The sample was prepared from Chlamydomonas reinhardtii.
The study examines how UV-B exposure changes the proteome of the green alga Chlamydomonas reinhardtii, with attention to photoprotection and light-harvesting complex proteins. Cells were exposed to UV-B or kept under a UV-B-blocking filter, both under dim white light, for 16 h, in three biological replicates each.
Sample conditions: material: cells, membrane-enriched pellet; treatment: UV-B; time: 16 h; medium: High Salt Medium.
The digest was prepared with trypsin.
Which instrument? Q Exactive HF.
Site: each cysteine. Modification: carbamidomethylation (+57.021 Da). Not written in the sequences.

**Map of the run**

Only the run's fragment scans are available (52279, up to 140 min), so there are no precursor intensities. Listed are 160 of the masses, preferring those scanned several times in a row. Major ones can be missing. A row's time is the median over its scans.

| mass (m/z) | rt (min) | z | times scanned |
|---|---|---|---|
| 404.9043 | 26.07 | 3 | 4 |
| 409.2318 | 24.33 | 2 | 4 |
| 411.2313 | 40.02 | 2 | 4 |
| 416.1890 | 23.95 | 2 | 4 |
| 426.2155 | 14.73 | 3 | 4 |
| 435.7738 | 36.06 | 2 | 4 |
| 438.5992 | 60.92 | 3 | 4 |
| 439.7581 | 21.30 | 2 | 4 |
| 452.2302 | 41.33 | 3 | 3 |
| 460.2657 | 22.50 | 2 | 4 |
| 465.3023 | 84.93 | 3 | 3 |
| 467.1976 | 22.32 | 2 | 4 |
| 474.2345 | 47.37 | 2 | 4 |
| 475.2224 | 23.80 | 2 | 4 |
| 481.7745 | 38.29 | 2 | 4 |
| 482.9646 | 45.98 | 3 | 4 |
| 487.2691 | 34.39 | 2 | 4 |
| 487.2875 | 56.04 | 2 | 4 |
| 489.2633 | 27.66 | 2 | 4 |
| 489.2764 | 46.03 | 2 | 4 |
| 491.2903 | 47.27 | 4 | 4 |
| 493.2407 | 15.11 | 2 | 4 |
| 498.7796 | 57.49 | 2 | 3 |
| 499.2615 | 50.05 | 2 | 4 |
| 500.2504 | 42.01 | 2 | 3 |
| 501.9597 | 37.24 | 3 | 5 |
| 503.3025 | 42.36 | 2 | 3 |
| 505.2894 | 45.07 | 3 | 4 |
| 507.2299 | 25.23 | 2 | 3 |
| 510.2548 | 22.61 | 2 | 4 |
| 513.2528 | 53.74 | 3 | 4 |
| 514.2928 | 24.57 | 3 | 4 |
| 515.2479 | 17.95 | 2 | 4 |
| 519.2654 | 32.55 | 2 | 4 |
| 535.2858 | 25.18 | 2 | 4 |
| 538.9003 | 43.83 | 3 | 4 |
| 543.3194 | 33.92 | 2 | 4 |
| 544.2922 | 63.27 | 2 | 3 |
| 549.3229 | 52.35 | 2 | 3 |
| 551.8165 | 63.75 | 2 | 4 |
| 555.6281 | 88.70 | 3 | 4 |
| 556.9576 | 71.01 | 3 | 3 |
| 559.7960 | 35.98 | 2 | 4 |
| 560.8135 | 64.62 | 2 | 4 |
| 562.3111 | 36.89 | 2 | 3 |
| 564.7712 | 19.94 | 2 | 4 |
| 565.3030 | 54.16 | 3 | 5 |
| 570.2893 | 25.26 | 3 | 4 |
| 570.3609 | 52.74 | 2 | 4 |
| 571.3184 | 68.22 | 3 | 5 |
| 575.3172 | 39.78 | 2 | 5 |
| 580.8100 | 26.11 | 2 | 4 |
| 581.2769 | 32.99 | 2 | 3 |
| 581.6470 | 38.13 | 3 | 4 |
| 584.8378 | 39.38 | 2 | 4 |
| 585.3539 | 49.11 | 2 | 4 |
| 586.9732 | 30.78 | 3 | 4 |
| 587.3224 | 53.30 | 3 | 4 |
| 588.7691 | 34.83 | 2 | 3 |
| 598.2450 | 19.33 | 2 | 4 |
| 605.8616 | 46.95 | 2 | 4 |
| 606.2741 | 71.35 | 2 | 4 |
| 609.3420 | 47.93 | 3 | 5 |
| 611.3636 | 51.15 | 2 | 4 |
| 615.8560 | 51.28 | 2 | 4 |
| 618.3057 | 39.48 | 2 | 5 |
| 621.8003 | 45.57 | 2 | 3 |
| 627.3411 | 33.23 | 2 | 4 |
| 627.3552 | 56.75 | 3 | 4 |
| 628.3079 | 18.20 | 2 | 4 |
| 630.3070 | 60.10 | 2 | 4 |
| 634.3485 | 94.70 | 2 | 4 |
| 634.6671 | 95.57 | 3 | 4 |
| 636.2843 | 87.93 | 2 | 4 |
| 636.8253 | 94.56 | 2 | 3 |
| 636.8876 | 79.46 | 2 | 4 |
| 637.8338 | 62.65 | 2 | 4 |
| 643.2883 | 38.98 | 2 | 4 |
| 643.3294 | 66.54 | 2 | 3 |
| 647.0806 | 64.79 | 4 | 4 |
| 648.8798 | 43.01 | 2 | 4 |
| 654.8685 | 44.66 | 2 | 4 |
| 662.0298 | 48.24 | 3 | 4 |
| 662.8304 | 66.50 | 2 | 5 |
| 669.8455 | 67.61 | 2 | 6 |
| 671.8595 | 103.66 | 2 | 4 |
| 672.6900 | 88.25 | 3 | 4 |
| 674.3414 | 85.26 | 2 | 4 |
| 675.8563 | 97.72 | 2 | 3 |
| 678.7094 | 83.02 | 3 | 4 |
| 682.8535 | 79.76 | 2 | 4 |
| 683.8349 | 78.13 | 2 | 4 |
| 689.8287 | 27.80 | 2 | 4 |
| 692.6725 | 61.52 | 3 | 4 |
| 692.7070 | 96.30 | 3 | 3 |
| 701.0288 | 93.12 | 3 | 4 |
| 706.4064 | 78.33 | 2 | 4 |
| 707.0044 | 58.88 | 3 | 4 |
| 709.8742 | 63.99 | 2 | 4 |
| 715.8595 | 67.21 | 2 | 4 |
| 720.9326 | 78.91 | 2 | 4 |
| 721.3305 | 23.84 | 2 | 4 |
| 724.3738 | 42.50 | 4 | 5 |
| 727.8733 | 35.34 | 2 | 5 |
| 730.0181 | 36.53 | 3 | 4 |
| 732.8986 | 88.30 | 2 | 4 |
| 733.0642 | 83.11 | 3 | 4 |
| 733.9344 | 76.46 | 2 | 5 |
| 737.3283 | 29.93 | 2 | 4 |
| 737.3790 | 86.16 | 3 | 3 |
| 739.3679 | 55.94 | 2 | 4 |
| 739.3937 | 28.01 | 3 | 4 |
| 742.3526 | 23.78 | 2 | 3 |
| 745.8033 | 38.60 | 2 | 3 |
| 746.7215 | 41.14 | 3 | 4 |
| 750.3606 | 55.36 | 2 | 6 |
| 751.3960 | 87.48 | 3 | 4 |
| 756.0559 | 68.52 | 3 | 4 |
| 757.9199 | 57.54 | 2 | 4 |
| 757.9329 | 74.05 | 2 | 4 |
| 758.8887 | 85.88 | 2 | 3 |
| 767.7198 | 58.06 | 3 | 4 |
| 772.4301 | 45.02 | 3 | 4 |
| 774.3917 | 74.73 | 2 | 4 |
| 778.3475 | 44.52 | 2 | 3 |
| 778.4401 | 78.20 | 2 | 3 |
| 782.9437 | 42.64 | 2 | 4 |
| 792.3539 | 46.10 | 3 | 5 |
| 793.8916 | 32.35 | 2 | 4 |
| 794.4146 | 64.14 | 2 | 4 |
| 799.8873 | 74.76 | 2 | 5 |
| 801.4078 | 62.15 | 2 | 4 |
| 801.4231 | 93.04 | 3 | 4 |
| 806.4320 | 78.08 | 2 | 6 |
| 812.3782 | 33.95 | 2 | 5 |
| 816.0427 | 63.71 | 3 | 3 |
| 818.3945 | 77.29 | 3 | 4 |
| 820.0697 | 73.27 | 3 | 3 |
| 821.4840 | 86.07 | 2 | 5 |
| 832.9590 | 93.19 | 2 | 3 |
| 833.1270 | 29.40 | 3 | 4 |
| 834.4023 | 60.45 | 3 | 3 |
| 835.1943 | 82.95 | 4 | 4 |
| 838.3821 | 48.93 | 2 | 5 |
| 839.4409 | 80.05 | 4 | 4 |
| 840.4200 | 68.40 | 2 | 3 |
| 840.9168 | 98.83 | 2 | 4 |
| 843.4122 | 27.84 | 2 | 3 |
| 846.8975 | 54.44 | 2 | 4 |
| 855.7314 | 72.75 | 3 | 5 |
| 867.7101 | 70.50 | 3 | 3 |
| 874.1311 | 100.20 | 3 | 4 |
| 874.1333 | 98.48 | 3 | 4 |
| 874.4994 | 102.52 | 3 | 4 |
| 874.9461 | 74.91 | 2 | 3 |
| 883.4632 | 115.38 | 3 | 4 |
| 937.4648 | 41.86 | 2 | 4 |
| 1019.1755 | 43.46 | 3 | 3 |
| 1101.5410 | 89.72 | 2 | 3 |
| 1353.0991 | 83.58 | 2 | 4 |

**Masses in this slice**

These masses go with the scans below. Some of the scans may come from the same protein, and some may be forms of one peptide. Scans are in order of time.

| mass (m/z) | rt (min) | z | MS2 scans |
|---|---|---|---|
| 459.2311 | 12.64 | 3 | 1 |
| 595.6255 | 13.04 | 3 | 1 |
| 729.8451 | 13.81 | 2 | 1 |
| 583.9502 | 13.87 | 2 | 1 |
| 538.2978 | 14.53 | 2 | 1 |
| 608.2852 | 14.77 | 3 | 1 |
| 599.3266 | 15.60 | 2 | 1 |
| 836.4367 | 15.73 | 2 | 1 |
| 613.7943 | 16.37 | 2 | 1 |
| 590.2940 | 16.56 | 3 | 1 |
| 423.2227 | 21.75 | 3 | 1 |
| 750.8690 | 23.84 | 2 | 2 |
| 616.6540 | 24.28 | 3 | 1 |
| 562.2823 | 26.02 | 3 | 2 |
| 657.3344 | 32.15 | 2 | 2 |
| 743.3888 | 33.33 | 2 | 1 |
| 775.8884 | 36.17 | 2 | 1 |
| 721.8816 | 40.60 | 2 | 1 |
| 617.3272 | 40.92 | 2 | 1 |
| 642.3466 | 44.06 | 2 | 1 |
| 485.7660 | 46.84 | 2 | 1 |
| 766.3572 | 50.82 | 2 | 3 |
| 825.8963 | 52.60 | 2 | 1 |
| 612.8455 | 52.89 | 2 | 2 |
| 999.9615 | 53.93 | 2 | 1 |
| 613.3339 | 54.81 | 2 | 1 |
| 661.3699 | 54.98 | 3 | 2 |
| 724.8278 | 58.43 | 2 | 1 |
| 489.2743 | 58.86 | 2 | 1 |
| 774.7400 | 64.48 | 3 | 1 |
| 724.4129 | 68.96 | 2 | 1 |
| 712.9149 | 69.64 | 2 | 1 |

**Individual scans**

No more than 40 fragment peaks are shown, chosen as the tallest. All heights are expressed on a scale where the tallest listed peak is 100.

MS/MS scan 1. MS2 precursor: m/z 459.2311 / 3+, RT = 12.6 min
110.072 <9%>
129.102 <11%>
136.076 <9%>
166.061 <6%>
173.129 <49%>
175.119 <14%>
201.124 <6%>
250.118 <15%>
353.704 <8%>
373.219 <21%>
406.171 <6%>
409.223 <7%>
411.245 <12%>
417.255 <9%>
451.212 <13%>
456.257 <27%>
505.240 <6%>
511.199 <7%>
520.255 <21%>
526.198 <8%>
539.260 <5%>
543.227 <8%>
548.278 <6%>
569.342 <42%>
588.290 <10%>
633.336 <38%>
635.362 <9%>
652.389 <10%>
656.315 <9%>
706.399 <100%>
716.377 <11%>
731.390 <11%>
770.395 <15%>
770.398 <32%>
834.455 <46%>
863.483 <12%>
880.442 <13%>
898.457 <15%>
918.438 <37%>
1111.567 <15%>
Candidate peptides:
  TVNYQHIM(+15.99)PTR [0.99]
Source protein: 60S ribosomal protein L27 (CHLRE_17g701650v5, A8IQC1)
Assignments: y6-CH4SO+ (706.399), a2+ (173.129), y7-CH4SO+ (834.455), y5-CH4SO+ (569.342), y5+ (633.336), y6+ (770.398), y4-CH4SO+ (456.257), y3+ (373.219), y4+ (520.255), y9-CH4SO+ (1111.567), y7+ (898.457), y1+ (175.119), y7-H2O+ (880.442), y9++ (588.290), imm(Y) (136.076), imm(H) (110.072), internal-NYQ (406.171), b2+ (201.124), internal-VNYQ (505.240)

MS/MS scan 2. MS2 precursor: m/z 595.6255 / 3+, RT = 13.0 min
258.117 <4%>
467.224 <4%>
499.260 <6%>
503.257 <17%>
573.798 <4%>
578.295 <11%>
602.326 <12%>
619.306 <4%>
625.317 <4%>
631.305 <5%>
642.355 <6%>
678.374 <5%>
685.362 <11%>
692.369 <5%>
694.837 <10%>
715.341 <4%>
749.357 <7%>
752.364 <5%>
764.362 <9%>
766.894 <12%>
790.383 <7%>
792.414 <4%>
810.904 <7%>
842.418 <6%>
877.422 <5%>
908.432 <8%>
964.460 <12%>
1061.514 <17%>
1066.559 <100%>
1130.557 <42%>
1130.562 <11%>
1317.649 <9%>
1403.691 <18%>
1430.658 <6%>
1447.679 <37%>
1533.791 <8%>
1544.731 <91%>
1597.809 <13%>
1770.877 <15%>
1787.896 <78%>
Candidate peptides:
  TSSLEHPGVQM(+15.99)VAQER [0.90]
Source protein: sulfate adenylyltransferase (CHLRE_02g107450v5, A8I3V3)
Assignments: y10-CH4SO+ (1066.559), y4+ (503.257), y5+ (602.326), y10+ (1130.562), y6-CH4SO+ (685.362), b9+ (908.432), y14-NH3++ (790.383), y6+ (749.357), y15++ (842.418), y7+ (877.422), b7+ (752.364), y11-H2O++ (625.317)

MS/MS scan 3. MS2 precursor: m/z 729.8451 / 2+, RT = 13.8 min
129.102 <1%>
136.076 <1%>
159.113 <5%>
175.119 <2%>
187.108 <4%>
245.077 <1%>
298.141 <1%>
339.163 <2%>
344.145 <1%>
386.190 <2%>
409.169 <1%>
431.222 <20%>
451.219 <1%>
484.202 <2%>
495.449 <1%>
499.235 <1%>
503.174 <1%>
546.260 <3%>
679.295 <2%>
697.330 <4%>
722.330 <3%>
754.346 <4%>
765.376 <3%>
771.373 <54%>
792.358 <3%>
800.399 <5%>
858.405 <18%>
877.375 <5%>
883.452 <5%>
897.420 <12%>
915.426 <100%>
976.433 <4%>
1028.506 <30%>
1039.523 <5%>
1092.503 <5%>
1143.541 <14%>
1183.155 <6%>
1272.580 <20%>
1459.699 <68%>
Candidate peptides:
  SVEDLGSPQDAANR [0.99]
Source protein: PsbP C-terminal domain-containing protein (CHLRE_08g362900v5, A0A2K3DGM6)
Assignments: y9+ (915.426), y7+ (771.373), y10+ (1028.506), y12+ (1272.580), y8+ (858.405), y11+ (1143.541), y9-H2O+ (897.420), a2+ (159.113), b2+ (187.108), y7-NH3+ (754.346), y5+ (546.260), y7++ (386.190), y1+ (175.119), internal-ED (245.077), internal-VED (344.145), b3-H2O+ (298.141)

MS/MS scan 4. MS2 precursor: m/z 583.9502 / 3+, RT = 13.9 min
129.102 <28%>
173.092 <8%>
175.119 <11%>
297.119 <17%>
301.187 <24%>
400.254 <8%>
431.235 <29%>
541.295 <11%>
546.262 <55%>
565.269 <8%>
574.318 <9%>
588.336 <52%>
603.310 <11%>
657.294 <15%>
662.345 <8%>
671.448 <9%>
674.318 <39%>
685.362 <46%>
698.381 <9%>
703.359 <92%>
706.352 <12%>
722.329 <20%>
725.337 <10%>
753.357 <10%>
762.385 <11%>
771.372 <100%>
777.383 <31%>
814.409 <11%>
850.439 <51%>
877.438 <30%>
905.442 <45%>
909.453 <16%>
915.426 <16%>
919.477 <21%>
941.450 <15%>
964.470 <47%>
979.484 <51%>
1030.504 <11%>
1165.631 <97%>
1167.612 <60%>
Against scan 3, this peptide measures about 291.15 Da heavier. The peaks in common include scan 3's y1+, y5+, y7+ and y9+.
Candidate peptides:
  YKSVEDLGSPQDAANR [0.90]
Source protein: PsbP C-terminal domain-containing protein (CHLRE_08g362900v5, A0A2K3DGM6)
Assignments: y7+ (771.372), y5+ (546.262), b9+ (979.484), y6+ (674.318), y4+ (431.235), b6+ (722.329), y9+ (915.426), y6-NH3+ (657.294), y1+ (175.119), y7-H2O+ (753.357)
Further peaks fit a co-eluting peptide: EANFDSTVGPK (2+), giving y3+ (301.187), y4+ (400.254), y6+ (588.336), y7+ (703.359), y9+ (964.470)

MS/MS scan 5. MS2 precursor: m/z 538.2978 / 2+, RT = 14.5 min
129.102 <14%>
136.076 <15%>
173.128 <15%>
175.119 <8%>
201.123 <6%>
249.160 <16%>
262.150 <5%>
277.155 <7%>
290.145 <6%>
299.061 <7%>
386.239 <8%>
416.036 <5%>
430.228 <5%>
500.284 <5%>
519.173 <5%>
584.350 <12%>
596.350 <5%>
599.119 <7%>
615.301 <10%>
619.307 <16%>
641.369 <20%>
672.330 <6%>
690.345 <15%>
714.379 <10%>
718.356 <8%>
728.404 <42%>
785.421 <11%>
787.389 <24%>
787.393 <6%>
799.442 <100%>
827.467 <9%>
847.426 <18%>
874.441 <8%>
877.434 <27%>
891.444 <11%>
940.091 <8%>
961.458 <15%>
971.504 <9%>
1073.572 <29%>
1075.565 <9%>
Candidate peptides:
  YLASGPAAVAR [0.99]
Source protein: TOG domain-containing protein (CHLRE_01g015600v5, A0A2K3E5R0)
Assignments: y9+ (799.442), y8+ (728.404), y7+ (641.369), a2+ (249.160), imm(Y) (136.076), y6+ (584.350), y1+ (175.119), b2+ (277.155)

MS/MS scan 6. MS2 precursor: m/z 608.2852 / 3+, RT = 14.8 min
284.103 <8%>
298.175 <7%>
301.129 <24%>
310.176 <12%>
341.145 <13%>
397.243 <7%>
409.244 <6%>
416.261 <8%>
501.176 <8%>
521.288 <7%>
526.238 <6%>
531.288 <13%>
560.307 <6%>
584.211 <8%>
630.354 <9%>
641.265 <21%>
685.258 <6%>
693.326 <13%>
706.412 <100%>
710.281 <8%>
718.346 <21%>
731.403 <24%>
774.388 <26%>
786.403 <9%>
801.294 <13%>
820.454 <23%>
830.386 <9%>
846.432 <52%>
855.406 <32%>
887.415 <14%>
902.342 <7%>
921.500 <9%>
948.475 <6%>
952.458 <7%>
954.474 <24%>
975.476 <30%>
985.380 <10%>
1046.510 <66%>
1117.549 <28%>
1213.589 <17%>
Candidate peptides:
  YHPQDCTTNPSLVYK [0.99]
Source protein: Transaldolase (CHLRE_01g032650v5, A8HQP0)
Assignments: y6+ (706.412), b2+ (301.129), y7+ (820.454), b5+ (641.265), internal-PQD (341.145), b6+ (801.294), y2+ (310.176), b8-H2O+ (985.380), y8+ (921.500), y14++ (830.386), internal-PQDC (501.176), internal-PSL (298.175), b7+ (902.342), internal-PSLV (397.243), b4+ (526.238), y3+ (409.244), internal-PSLVY (560.307)

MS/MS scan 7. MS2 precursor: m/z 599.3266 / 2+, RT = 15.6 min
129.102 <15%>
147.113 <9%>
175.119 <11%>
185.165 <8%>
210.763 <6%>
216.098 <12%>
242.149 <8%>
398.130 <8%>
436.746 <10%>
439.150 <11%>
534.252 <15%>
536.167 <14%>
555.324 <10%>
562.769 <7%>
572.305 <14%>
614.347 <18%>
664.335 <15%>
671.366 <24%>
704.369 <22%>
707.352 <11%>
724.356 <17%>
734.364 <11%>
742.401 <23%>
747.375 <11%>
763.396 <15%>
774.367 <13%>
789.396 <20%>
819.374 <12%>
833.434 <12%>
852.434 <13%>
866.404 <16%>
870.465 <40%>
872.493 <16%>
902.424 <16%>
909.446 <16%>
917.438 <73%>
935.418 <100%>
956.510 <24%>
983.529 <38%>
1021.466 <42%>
Candidate peptides:
  LQDVAGPELQK [0.99]
Source protein: Proteasome activator Blm10 mid region domain-containing protein (CHLRE_14g628702v5, A0A2K3CYI3)
Assignments: y9+ (956.510), y6+ (671.366), y7+ (742.401), y5+ (614.347), b7-NH3+ (664.335), y1-H2O+ (129.102), y1+ (147.113), b2+ (242.149)

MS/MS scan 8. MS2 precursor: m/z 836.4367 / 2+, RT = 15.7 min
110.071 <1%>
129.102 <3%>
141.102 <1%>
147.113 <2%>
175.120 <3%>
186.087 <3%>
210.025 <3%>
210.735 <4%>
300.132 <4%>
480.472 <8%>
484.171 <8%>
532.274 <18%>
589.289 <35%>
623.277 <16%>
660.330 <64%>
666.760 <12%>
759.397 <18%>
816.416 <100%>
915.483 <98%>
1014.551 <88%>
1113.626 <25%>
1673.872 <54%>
Candidate peptides:
  ANNTGTVVVGVAGPSGSGK [0.99]
Source protein: CYTH domain-containing protein (CHLRE_13g590300v5, A0A2K3D121)
Assignments: y10+ (816.416), y11+ (915.483), y12+ (1014.551), y8+ (660.330), y7+ (589.289), y13+ (1113.626), y6+ (532.274), y9+ (759.397), b3+ (300.132), y1-H2O+ (129.102), b2+ (186.087), y1+ (147.113)

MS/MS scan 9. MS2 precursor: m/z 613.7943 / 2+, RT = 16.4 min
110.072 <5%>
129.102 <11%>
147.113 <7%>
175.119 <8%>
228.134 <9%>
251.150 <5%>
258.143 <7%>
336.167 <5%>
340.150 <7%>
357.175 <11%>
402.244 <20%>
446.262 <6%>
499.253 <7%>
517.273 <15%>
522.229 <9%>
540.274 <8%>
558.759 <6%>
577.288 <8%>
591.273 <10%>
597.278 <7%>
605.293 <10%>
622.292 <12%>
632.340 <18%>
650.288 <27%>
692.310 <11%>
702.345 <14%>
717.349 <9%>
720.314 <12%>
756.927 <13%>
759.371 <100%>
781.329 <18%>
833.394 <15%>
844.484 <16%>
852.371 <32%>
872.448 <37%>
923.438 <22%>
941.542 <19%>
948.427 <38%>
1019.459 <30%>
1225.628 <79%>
Candidate peptides:
  (+27.99)-LHGADQMAVEK [0.55]
Source protein: Transaldolase (CHLRE_01g032650v5, A8HQP0), if the peptide is right
Assignments: b8+ (852.371), b6+ (650.288), b7+ (781.329), a6+ (622.292), y1-H2O+ (129.102), b5+ (522.229), y2-H2O+ (258.143), y1+ (147.113), y4+ (446.262), b3+ (336.167), imm(H) (110.072), a2+ (251.150)

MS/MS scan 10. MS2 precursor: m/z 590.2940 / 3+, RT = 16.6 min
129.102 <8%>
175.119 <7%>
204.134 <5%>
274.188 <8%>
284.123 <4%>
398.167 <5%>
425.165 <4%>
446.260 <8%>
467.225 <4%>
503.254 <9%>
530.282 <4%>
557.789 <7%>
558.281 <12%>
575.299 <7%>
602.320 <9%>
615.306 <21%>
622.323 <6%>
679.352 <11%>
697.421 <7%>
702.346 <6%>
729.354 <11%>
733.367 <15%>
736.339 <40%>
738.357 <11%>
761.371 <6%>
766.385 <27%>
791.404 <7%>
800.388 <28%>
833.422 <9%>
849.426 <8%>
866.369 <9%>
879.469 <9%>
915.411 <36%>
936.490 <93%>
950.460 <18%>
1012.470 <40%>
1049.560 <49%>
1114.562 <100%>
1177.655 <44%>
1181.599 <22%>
Against scan 2, this peptide measures about 15.99 Da lighter. Recurring here: scan 2's y4+ and y5+. Moved by the same mass: that scan's y6+ to 733.367, y10+ to 1114.562.
Candidate peptides:
  TSSLEHPGVQMVAQER [0.90]
Source protein: sulfate adenylyltransferase (CHLRE_02g107450v5, A8I3V3)
Assignments: y10+ (1114.562), y6+ (733.367), y4+ (503.254), y5+ (602.320), y10++ (557.789), y1+ (175.119), internal-SLEH (467.225)

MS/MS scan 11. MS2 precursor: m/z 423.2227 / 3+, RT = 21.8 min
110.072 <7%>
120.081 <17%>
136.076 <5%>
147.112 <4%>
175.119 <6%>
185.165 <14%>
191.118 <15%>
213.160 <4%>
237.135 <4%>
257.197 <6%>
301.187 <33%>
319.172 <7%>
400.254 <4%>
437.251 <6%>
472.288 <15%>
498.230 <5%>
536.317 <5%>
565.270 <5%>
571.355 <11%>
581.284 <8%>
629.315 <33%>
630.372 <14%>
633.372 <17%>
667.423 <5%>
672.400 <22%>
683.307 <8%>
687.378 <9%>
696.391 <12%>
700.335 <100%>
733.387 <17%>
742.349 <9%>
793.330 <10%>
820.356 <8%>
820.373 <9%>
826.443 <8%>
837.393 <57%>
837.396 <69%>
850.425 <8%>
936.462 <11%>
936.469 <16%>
Candidate peptides:
  AFIVHAD(-18.01)NVGSR [0.85]
Source protein: 60S acidic ribosomal protein P0 (CHLRE_12g520500v5, A8J5Z0)
Assignments: y7+ (700.335), y8+ (837.396), imm(F) (120.081), a2+ (191.118), internal-IV-CO (185.165), y9+ (936.462), y8-NH3+ (820.373), b8+ (850.425), y7-NH3+ (683.307), y3+ (319.172), imm(H) (110.072), y1+ (175.119), internal-IV (213.160), internal-VH (237.135)

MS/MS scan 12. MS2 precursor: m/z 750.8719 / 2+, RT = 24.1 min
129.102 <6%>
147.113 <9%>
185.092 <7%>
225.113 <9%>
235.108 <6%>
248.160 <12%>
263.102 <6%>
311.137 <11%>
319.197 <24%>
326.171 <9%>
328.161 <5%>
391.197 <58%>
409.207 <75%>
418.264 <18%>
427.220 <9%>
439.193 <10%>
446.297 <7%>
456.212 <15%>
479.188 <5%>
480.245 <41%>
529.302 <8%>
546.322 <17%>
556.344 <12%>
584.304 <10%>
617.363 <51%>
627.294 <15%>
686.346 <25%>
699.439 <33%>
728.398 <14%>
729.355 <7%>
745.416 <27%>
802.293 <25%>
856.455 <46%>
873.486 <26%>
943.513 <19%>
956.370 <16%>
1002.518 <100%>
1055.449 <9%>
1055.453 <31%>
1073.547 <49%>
Candidate peptides:
  DFASHEDPGVLSVK [0.99]
Source protein: Transaldolase (CHLRE_01g032650v5, A8HQP0)
Assignments: y7+ (699.439), b7+ (802.293), y9+ (943.513), b9+ (956.370), y11++ (584.304), y1+ (147.113), b10+ (1055.449), y4+ (446.297), b2+ (263.102), y1-H2O+ (129.102), a2+ (235.108)

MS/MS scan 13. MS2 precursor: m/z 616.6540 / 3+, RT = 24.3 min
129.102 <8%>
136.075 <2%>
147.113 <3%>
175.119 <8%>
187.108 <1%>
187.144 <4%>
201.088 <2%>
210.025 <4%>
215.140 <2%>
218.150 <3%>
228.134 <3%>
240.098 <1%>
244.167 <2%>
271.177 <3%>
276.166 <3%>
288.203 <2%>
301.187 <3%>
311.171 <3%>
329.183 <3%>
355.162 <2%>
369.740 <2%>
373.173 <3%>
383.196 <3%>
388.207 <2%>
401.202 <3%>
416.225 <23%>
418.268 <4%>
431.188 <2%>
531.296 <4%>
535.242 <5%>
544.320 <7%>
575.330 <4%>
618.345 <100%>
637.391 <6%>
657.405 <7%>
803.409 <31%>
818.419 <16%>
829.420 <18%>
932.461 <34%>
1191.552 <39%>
Candidate peptides:
  VSDRTPFICDLKPSGR [0.90]
Source protein: dihydroxy-acid dehydratase (CHLRE_03g206600v5, A8IX80)
Assignments: b10+ (1191.552), y8+ (932.461), b7+ (803.409), y4+ (416.225), y1+ (175.119), y6+ (657.405), y5+ (544.320), b2+ (187.108)

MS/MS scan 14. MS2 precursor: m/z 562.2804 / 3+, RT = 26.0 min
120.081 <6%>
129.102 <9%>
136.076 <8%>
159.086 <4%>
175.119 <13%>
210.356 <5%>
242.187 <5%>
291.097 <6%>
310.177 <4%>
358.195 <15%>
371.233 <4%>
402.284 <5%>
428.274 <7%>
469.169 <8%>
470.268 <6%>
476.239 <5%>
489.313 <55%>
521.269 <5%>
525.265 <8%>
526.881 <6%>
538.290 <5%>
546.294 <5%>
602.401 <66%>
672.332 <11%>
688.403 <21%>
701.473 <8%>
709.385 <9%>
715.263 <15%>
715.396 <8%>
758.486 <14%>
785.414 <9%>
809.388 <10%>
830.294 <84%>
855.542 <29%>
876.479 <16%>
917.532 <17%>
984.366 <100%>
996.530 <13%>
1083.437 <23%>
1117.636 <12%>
Candidate peptides:
  (+27.99)-DFASHEDPGVLSVKR [0.90]
Source protein: Transaldolase (CHLRE_01g032650v5, A8HQP0)
Assignments: b9+ (984.366), b7+ (830.294), y5+ (602.401), y4+ (489.313), y8+ (855.542), b10+ (1083.437), b6+ (715.263), y7+ (758.486), y1+ (175.119), internal-SHED (469.169), y6+ (701.473), y8++ (428.274), imm(F) (120.081), b2+ (291.097), y3+ (402.284), y7-NH3++ (371.233)

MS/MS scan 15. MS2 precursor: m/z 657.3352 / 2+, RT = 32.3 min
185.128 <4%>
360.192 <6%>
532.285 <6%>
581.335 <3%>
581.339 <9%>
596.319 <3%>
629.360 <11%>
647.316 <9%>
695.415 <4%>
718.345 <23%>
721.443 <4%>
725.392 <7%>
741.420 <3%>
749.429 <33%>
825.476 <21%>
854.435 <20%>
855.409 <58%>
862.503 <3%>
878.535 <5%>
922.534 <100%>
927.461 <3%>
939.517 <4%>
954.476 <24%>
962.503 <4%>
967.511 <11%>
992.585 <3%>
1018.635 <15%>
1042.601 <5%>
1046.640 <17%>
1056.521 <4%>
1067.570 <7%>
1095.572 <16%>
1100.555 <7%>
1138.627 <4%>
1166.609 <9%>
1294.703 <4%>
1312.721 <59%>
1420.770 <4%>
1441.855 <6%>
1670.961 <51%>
Candidate peptides:
  (+27.99)-AFIVHADNVGSR [0.70]
Source protein: 60S acidic ribosomal protein P0 (CHLRE_12g520500v5, A8J5Z0), if the peptide is right
Assignments: y8+ (855.409), y9+ (954.476), y7+ (718.345), y6+ (647.316), y10+ (1067.570), b3+ (360.192), y5+ (532.285), b5+ (596.319)

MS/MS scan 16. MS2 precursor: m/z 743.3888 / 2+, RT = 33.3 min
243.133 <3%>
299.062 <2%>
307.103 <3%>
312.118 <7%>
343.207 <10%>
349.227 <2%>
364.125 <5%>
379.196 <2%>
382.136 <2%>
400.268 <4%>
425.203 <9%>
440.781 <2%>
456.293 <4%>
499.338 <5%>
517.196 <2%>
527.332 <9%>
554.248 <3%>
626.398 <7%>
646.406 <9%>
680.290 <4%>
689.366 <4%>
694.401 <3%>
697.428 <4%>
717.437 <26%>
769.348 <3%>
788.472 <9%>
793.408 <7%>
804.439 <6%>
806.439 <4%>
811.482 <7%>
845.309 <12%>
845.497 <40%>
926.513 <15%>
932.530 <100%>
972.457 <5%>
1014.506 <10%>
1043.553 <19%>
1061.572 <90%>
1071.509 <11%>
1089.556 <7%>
Candidate peptides:
  (-17.03)-QAEIESGAAFVRPK [0.99]
Source protein: Uncharacterized protein (CHLRE_06g280650v5, A8J209)
Assignments: y9+ (932.530), y10+ (1061.572), y8+ (845.497), y6+ (717.437), y10-H2O+ (1043.553), y5+ (646.406), b4+ (425.203), y7+ (788.472), b3+ (312.118), y4+ (499.338), y3+ (400.268), b7-H2O+ (680.290), b5+ (554.248), b8+ (769.348), internal-EI (243.133)

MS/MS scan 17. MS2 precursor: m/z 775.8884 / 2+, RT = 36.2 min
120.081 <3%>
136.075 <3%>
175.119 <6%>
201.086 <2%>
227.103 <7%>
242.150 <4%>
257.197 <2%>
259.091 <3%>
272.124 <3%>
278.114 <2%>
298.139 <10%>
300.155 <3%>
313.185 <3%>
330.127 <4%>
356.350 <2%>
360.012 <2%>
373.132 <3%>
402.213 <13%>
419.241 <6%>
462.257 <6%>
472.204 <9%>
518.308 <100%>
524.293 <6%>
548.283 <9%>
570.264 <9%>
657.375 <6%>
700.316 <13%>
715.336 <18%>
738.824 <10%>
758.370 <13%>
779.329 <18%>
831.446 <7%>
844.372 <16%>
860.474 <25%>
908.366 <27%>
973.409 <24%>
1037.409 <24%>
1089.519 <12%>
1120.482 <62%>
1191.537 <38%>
Candidate peptides:
  YNGQDLGVLEVESK [0.60]
Source protein: sulfate adenylyltransferase (CHLRE_02g107450v5, A8I3V3), if the peptide is right
Assignments: y8+ (860.474), b10+ (1089.519), y4+ (462.257), imm(Y) (136.075), b2+ (278.114)

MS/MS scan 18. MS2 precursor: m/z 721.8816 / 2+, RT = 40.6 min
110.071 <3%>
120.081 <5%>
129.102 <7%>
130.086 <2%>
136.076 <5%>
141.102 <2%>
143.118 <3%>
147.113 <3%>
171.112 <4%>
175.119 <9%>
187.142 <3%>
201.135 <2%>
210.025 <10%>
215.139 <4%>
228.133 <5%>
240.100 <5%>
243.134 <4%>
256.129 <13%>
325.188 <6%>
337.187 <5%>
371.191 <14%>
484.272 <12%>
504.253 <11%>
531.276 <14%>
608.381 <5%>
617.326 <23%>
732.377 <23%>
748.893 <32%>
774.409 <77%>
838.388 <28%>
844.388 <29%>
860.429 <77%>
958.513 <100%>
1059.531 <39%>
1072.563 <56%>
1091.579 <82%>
Candidate peptides:
  LEQLVQDLANSGR [0.99]
Source protein: TOG domain-containing protein (CHLRE_01g015600v5, A0A2K3E5R0)
Assignments: y8+ (860.429), y10+ (1072.563), y7+ (732.377), y6+ (617.326), b3+ (371.191), b4+ (484.272), y5+ (504.253), y1+ (175.119), b2+ (243.134), a2+ (215.139)

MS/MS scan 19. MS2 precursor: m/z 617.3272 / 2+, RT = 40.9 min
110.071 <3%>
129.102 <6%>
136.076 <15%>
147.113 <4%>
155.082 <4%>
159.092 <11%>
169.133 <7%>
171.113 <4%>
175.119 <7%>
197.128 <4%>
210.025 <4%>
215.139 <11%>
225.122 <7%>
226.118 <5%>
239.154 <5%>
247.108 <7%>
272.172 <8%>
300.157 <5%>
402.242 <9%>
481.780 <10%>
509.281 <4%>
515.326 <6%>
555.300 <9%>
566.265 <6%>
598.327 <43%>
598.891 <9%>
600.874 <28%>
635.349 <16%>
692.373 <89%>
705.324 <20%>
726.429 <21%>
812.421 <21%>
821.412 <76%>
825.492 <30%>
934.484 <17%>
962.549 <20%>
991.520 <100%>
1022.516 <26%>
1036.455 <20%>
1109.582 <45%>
Candidate peptides:
  ELGLEGSYIPR [0.99]
Source protein: CYTH domain-containing protein (CHLRE_13g590300v5, A0A2K3D121)
Assignments: y9+ (991.520), y6+ (692.373), y7+ (821.412), y5+ (635.349), imm(Y) (136.076), a2+ (215.139), y2+ (272.172), b2-H2O+ (225.122), y1+ (175.119), b3+ (300.157), internal-LG (171.113)

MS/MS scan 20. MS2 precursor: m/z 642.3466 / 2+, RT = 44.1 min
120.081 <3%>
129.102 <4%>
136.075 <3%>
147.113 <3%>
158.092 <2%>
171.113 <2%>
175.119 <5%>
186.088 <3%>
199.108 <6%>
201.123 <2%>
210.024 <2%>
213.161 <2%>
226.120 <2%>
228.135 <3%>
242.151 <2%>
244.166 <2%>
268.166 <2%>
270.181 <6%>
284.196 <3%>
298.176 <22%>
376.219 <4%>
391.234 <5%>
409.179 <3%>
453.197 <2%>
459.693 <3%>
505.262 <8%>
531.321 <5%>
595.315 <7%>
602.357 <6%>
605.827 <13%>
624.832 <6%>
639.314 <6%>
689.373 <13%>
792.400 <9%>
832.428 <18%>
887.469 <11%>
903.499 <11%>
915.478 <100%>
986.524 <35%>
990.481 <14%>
Candidate peptides:
  (+27.99)-AVVAPEAIESAAK [0.85]
Source protein: 60S ribosomal protein L27 (CHLRE_17g701650v5, A8IQC1)
Assignments: y9+ (915.478), y10+ (986.524), b3+ (298.176), y5+ (505.262), b6+ (595.315), b2+ (199.108), a3+ (270.181), y4+ (376.219), y1-H2O+ (129.102), y1+ (147.113), a2+ (171.113), y2-NH3+ (201.123), internal-VAP (268.166)

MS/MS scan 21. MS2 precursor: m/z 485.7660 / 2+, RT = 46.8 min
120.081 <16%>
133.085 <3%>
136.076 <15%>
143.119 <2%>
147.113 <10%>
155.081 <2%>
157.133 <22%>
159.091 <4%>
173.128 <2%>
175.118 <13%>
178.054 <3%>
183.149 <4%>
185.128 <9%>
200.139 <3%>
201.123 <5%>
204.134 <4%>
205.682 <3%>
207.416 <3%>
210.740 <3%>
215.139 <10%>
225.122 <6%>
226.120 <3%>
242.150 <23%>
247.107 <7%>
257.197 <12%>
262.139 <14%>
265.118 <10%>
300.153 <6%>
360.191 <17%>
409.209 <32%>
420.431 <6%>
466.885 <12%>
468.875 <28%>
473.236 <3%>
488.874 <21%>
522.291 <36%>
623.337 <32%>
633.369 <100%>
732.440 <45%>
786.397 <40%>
Candidate peptides:
  ALYTLFDK [0.99]
Source protein: Succinate--CoA ligase [ADP-forming] subunit beta, mitochondrial (CHLRE_17g703700v5, A8IQ05)
Assignments: y6+ (786.397), y4+ (522.291), y3+ (409.209), y5+ (623.337), a2+ (157.133), imm(F) (120.081), imm(Y) (136.076), y2+ (262.139), y1+ (147.113), b2+ (185.128)

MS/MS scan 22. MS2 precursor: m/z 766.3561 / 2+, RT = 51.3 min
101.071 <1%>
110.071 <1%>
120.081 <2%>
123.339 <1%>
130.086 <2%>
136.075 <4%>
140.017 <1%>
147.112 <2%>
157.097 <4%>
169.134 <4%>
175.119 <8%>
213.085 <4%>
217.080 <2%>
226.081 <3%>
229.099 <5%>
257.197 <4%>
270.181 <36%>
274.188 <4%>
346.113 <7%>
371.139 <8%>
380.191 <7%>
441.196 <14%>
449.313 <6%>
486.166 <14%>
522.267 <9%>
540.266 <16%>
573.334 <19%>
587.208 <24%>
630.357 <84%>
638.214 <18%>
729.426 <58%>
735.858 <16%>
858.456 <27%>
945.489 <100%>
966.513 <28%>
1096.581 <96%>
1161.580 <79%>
Candidate peptides:
  CLN(-17.03)DTSEVGGEIVR [0.75]
Source protein: TOG domain-containing protein (CHLRE_01g015600v5, A0A2K3E5R0), if the peptide is right
Assignments: y6+ (630.357), y11+ (1161.580), y7+ (729.426), b5+ (587.208), y5+ (573.334), b4+ (486.166), y1+ (175.119), b3+ (371.139), internal-VG (157.097), y2+ (274.188), internal-DT (217.080)

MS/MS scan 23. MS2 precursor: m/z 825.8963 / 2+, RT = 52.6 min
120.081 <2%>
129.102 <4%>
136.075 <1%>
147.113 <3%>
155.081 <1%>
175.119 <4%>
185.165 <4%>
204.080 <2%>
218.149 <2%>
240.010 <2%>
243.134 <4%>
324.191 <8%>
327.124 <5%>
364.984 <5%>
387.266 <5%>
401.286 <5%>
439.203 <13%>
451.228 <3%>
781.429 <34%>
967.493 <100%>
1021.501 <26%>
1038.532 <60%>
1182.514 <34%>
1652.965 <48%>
Candidate peptides:
  (-17.03)-QVLECAGEAGHDLLR [0.90]
Source protein: Uncharacterized protein (CHLRE_10g432400v5, A0A2K3D9Y3)
Assignments: y9+ (967.493), y10+ (1038.532), y7+ (781.429), y10-NH3+ (1021.501), b3+ (324.191), y3+ (401.286), y1+ (175.119), internal-LE (243.134)

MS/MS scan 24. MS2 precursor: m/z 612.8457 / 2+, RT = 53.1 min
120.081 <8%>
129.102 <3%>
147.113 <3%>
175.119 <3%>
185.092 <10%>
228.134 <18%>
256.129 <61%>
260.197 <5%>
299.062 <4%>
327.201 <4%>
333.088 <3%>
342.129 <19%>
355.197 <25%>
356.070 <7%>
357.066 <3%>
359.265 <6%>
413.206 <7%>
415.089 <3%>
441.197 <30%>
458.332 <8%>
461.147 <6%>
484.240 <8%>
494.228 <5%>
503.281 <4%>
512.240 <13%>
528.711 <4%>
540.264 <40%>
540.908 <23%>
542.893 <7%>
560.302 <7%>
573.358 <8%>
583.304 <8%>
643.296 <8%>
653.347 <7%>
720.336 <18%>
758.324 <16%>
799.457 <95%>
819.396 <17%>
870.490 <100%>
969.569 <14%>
Candidate peptides:
  (+27.99)-VGAVAPEDVVIK [0.90]
Source protein: 60S acidic ribosomal protein P0 (CHLRE_12g520500v5, A8J5Z0)
Assignments: y8+ (870.490), y7+ (799.457), b3+ (256.129), internal-PEDVV (540.264), internal-PEDV (441.197), b4+ (355.197), internal-PED (342.129), a3+ (228.134), y9+ (969.569), b2+ (185.092), y5+ (573.358), y4+ (458.332), internal-PEDVVI (653.347), y3+ (359.265), y2+ (260.197), a4+ (327.201), y1+ (147.113), y1-H2O+ (129.102)

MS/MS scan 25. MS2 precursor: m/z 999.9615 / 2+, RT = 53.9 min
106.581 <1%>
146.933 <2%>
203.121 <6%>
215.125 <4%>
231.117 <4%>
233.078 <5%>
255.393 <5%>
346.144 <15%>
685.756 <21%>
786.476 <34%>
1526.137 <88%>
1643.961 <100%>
Candidate peptides:
  VMDITDEDM(+15.99)M(+15.99)ASVIAGIR [0.60]
Source protein: 60S acidic ribosomal protein P0 (CHLRE_12g520500v5, A8J5Z0), if the peptide is right
Assignments: y8+ (786.476), b3+ (346.144), a2+ (203.121), b2+ (231.117)

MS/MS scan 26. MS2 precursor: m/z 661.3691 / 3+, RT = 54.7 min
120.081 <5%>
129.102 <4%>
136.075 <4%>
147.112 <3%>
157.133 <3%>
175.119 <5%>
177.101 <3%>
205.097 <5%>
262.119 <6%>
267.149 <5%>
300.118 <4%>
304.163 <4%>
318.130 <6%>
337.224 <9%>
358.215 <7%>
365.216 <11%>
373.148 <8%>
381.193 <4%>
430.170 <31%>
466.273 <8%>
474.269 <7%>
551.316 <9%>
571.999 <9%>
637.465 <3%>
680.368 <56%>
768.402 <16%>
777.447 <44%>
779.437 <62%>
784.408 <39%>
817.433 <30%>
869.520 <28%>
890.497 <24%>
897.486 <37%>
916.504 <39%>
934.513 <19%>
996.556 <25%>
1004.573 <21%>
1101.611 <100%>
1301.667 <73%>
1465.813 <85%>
Candidate peptides:
  FGVNVPPGIPATTLDEVKK [0.90]
Source protein: Succinate--CoA ligase [ADP-forming] subunit beta, mitochondrial (CHLRE_17g703700v5, A8IQ05)
Assignments: y10+ (1101.611), y14+ (1465.813), y8-NH3+ (916.504), y9+ (1004.573), b8+ (768.402), internal-PPGI (365.216), y10++ (551.316), b2+ (205.097), imm(F) (120.081), y1-H2O+ (129.102), b3+ (304.163), y1+ (147.112), a2+ (177.101)

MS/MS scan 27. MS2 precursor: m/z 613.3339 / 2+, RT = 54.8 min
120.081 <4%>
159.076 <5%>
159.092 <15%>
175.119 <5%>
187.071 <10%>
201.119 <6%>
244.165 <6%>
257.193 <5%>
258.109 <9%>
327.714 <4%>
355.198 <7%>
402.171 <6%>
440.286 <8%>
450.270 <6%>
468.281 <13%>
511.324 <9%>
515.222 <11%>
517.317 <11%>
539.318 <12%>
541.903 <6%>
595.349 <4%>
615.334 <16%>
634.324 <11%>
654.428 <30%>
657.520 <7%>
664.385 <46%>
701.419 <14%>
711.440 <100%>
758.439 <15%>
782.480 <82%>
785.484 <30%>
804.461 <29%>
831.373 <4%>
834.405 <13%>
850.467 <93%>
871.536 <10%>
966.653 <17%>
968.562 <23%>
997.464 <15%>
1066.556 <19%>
Candidate peptides:
  DAAWAPSLGLPK [0.90]
Source protein: Uncharacterized protein (CHLRE_17g715750v5, A8JD99)
Assignments: y7+ (711.440), y8+ (782.480), y9+ (968.562), imm(W) (159.092), internal-PSLGL (468.281), b5+ (515.222), b2+ (187.071), b3+ (258.109), internal-PSLG (355.198), y2+ (244.165), a2+ (159.076)

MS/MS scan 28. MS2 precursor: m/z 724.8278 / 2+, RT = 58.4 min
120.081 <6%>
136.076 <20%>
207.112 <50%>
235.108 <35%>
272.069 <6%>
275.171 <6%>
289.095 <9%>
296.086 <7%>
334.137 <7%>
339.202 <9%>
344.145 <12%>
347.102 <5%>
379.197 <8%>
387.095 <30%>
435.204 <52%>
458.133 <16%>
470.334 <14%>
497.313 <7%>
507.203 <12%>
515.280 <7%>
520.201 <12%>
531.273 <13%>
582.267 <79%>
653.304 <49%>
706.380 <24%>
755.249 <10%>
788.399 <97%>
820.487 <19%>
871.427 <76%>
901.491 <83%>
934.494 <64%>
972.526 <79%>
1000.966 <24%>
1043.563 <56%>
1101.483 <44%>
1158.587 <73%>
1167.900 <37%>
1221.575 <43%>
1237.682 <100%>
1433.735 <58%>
Candidate peptides:
  AYLDDFAAFCQK [0.99]
Source protein: V-type proton ATPase subunit (CHLRE_03g176250v5, A8IDY0)
Assignments: y4+ (582.267), y7+ (871.427), y3+ (435.204), a2+ (207.112), y5+ (653.304), y9+ (1101.483), b2+ (235.108), imm(Y) (136.076), internal-AFCQ (507.203), internal-LDD (344.145), internal-DFA (334.137), imm(F) (120.081), y2+ (275.171)
Further peaks fit a co-eluting peptide: ECDAALAWLNER (2+), giving y6+ (788.399), y7+ (901.491), y8+ (972.526), y9+ (1043.563), y10+ (1158.587)

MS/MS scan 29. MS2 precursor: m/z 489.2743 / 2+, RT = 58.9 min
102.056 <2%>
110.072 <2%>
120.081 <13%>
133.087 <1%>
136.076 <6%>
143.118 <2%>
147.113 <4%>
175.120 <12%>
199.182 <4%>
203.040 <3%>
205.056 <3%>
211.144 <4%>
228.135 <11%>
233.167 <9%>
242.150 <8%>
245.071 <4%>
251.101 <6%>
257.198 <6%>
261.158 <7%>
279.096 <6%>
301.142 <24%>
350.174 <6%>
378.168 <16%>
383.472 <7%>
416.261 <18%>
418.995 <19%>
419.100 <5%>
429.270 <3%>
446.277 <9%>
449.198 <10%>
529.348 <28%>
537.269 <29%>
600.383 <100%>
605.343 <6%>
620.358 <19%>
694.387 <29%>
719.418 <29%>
Candidate peptides:
  (+27.99)-SYVALLQR [0.90]
Source protein: UDP-3-O-acyl-N-acetylglucosamine deacetylase (CHLRE_16g653350v5, A0A2K3CSZ9)
Assignments: y5+ (600.383), y4+ (529.348), y3+ (416.261), b3+ (378.168), y1+ (175.120), b4+ (449.198), internal-LQ (242.150), b2+ (279.096), a3+ (350.174), imm(Y) (136.076), a2+ (251.101)

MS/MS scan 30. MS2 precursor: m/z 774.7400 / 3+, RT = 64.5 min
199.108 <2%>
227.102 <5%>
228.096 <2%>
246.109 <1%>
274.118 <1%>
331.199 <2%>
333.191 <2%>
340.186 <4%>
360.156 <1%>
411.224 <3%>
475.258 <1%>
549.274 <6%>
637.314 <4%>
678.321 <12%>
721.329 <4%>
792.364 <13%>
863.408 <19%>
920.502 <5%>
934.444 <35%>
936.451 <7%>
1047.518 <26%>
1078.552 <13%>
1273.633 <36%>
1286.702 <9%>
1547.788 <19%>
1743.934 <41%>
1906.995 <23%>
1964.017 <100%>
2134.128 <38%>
Candidate peptides:
  TSGLGYSIIRPGTLLDEPGGYR [0.90]
Source protein: NAD(P)-binding domain-containing protein (CHLRE_13g578650v5, A0A2K3D072)
Assignments: y18+ (1964.017), y16+ (1743.934), y20+ (2134.128), y17+ (1906.995), y6+ (678.321), y5+ (549.274), internal-EP (227.102), internal-EP-CO (199.108), b3-H2O+ (228.096), b3+ (246.109)
Further peaks fit a co-eluting peptide: WSPELAAACEVWK (2+), giving b2+ (274.118), y2+ (333.191), y5+ (721.329), y6+ (792.364), y7+ (863.408), y8+ (934.444)

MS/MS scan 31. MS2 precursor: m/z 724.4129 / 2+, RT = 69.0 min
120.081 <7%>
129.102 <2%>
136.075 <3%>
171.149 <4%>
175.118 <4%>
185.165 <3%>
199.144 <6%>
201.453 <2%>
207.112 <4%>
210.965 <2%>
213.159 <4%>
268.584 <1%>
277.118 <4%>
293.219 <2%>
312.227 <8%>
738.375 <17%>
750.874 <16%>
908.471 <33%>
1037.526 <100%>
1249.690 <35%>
Candidate peptides:
  VVLVEGIYALSER [0.99]
Source protein: CYTH domain-containing protein (CHLRE_13g590300v5, A0A2K3D121)
Assignments: y9+ (1037.526), y8+ (908.471), y6+ (738.375), b3+ (312.227), b2+ (199.144), a2+ (171.149), y1+ (175.118), internal-VL (213.159), internal-VL-CO (185.165), imm(Y) (136.075)

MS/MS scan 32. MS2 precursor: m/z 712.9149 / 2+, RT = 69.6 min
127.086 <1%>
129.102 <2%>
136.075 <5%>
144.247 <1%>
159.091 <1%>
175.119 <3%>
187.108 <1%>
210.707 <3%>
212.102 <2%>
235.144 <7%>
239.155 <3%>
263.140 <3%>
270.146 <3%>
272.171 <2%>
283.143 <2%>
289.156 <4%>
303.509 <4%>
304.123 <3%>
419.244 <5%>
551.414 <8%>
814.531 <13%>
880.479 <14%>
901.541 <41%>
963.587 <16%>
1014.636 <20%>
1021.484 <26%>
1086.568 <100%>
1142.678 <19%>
Candidate peptides:
  GPGAGALSAGLLTLAR [0.90]
Source protein: 1-phosphatidylinositol 4-kinase (CHLRE_05g245550v5, A0A2K3DS70)
Assignments: y9+ (901.541), y10+ (1014.636), y12+ (1142.678), y8+ (814.531), y1+ (175.119), b4+ (283.143), b3+ (212.102), a2+ (127.086)

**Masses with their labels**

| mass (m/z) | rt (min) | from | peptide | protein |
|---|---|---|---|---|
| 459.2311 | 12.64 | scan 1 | TVNYQHIM(+15.99)PTR | 60S ribosomal protein L27 (A8IQC1) |
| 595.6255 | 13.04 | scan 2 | TSSLEHPGVQM(+15.99)VAQER | sulfate adenylyltransferase (A8I3V3) |
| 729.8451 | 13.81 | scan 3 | SVEDLGSPQDAANR | PsbP C-terminal domain-containing protein (A0A2K3DGM6) |
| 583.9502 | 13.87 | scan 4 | YKSVEDLGSPQDAANR | PsbP C-terminal domain-containing protein (A0A2K3DGM6) |
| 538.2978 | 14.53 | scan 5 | YLASGPAAVAR | TOG domain-containing protein (A0A2K3E5R0) |
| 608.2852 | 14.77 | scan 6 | YHPQDCTTNPSLVYK | Transaldolase (A8HQP0) |
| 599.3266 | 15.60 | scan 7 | LQDVAGPELQK | Proteasome activator Blm10 mid region domain-containing protein (A0A2K3CYI3) |
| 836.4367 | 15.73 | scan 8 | ANNTGTVVVGVAGPSGSGK | CYTH domain-containing protein (A0A2K3D121) |
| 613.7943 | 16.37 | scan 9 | (+27.99)-LHGADQMAVEK (uncertain) | Transaldolase (A8HQP0), if the peptide is right |
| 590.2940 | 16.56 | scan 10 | TSSLEHPGVQMVAQER | sulfate adenylyltransferase (A8I3V3) |
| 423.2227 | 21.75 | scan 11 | AFIVHAD(-18.01)NVGSR | 60S acidic ribosomal protein P0 (A8J5Z0) |
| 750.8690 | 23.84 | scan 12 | DFASHEDPGVLSVK | Transaldolase (A8HQP0) |
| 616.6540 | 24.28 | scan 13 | VSDRTPFICDLKPSGR | dihydroxy-acid dehydratase (A8IX80) |
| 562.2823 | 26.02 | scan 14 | (+27.99)-DFASHEDPGVLSVKR | Transaldolase (A8HQP0) |
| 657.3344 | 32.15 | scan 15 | (+27.99)-AFIVHADNVGSR (uncertain) | 60S acidic ribosomal protein P0 (A8J5Z0), if the peptide is right |
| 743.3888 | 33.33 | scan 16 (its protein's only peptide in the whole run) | (-17.03)-QAEIESGAAFVRPK | Uncharacterized protein (A8J209) (rests on one peptide) |
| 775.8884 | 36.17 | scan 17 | YNGQDLGVLEVESK (uncertain) | sulfate adenylyltransferase (A8I3V3), if the peptide is right |
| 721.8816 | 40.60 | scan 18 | LEQLVQDLANSGR | TOG domain-containing protein (A0A2K3E5R0) |
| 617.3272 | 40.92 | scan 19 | ELGLEGSYIPR | CYTH domain-containing protein (A0A2K3D121) |
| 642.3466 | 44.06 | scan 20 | (+27.99)-AVVAPEAIESAAK | 60S ribosomal protein L27 (A8IQC1) |
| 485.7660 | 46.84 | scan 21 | ALYTLFDK | Succinate--CoA ligase [ADP-forming] subunit beta, mitochondrial (A8IQ05) |
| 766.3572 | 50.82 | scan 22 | CLN(-17.03)DTSEVGGEIVR (uncertain) | TOG domain-containing protein (A0A2K3E5R0), if the peptide is right |
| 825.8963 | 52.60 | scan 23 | (-17.03)-QVLECAGEAGHDLLR | Uncharacterized protein (A0A2K3D9Y3) |
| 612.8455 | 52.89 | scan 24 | (+27.99)-VGAVAPEDVVIK | 60S acidic ribosomal protein P0 (A8J5Z0) |
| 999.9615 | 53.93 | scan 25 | VMDITDEDM(+15.99)M(+15.99)ASVIAGIR (uncertain) | 60S acidic ribosomal protein P0 (A8J5Z0), if the peptide is right |
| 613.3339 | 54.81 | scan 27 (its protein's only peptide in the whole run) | DAAWAPSLGLPK | Uncharacterized protein (A8JD99) (rests on one peptide) |
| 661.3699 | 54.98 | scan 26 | FGVNVPPGIPATTLDEVKK | Succinate--CoA ligase [ADP-forming] subunit beta, mitochondrial (A8IQ05) |
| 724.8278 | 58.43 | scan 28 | AYLDDFAAFCQK | V-type proton ATPase subunit (A8IDY0) |
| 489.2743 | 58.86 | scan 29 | (+27.99)-SYVALLQR | UDP-3-O-acyl-N-acetylglucosamine deacetylase (A0A2K3CSZ9) |
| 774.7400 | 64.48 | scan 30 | TSGLGYSIIRPGTLLDEPGGYR | NAD(P)-binding domain-containing protein (A0A2K3D072) |
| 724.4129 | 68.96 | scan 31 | VVLVEGIYALSER | CYTH domain-containing protein (A0A2K3D121) |
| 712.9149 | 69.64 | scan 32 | GPGAGALSAGLLTLAR | 1-phosphatidylinositol 4-kinase (A0A2K3DS70) |

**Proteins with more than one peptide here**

- Scans 1 and 20: 2 peptides of 60S ribosomal protein L27 (CHLRE_17g701650v5, A8IQC1). These scans cover residues 74-84 and 93-105 of its 135 residues.
- Scans 3 and 4: 2 peptides of PsbP C-terminal domain-containing protein (CHLRE_08g362900v5, A0A2K3DGM6). These scans cover residues 134-149 of its 265 residues.
- Scans 5 and 18: 2 peptides of TOG domain-containing protein (CHLRE_01g015600v5, A0A2K3E5R0). These scans cover residues 2409-2421 and 2674-2684 of its 2709 residues. Scan 22 may belong here too.
- Scans 6, 12 and 14: 3 peptides of Transaldolase (CHLRE_01g032650v5, A8HQP0). These scans cover residues 79-93 and 249-263 of its 382 residues. Scan 9 may belong here too.
- Scans 8, 19 and 31: 3 peptides of CYTH domain-containing protein (CHLRE_13g590300v5, A0A2K3D121). These scans cover residues 69-87, 169-181 and 434-444 of its 553 residues.
- Scans 11 and 24: 2 peptides of 60S acidic ribosomal protein P0 (CHLRE_12g520500v5, A8J5Z0). These scans cover residues 28-39 and 121-132 of its 320 residues. Scans 15 and 25 may belong here too.
- Scans 21 and 26: 2 peptides of Succinate--CoA ligase [ADP-forming] subunit beta, mitochondrial (CHLRE_17g703700v5, A8IQ05). These scans cover residues 43-61 and 218-225 of its 421 residues.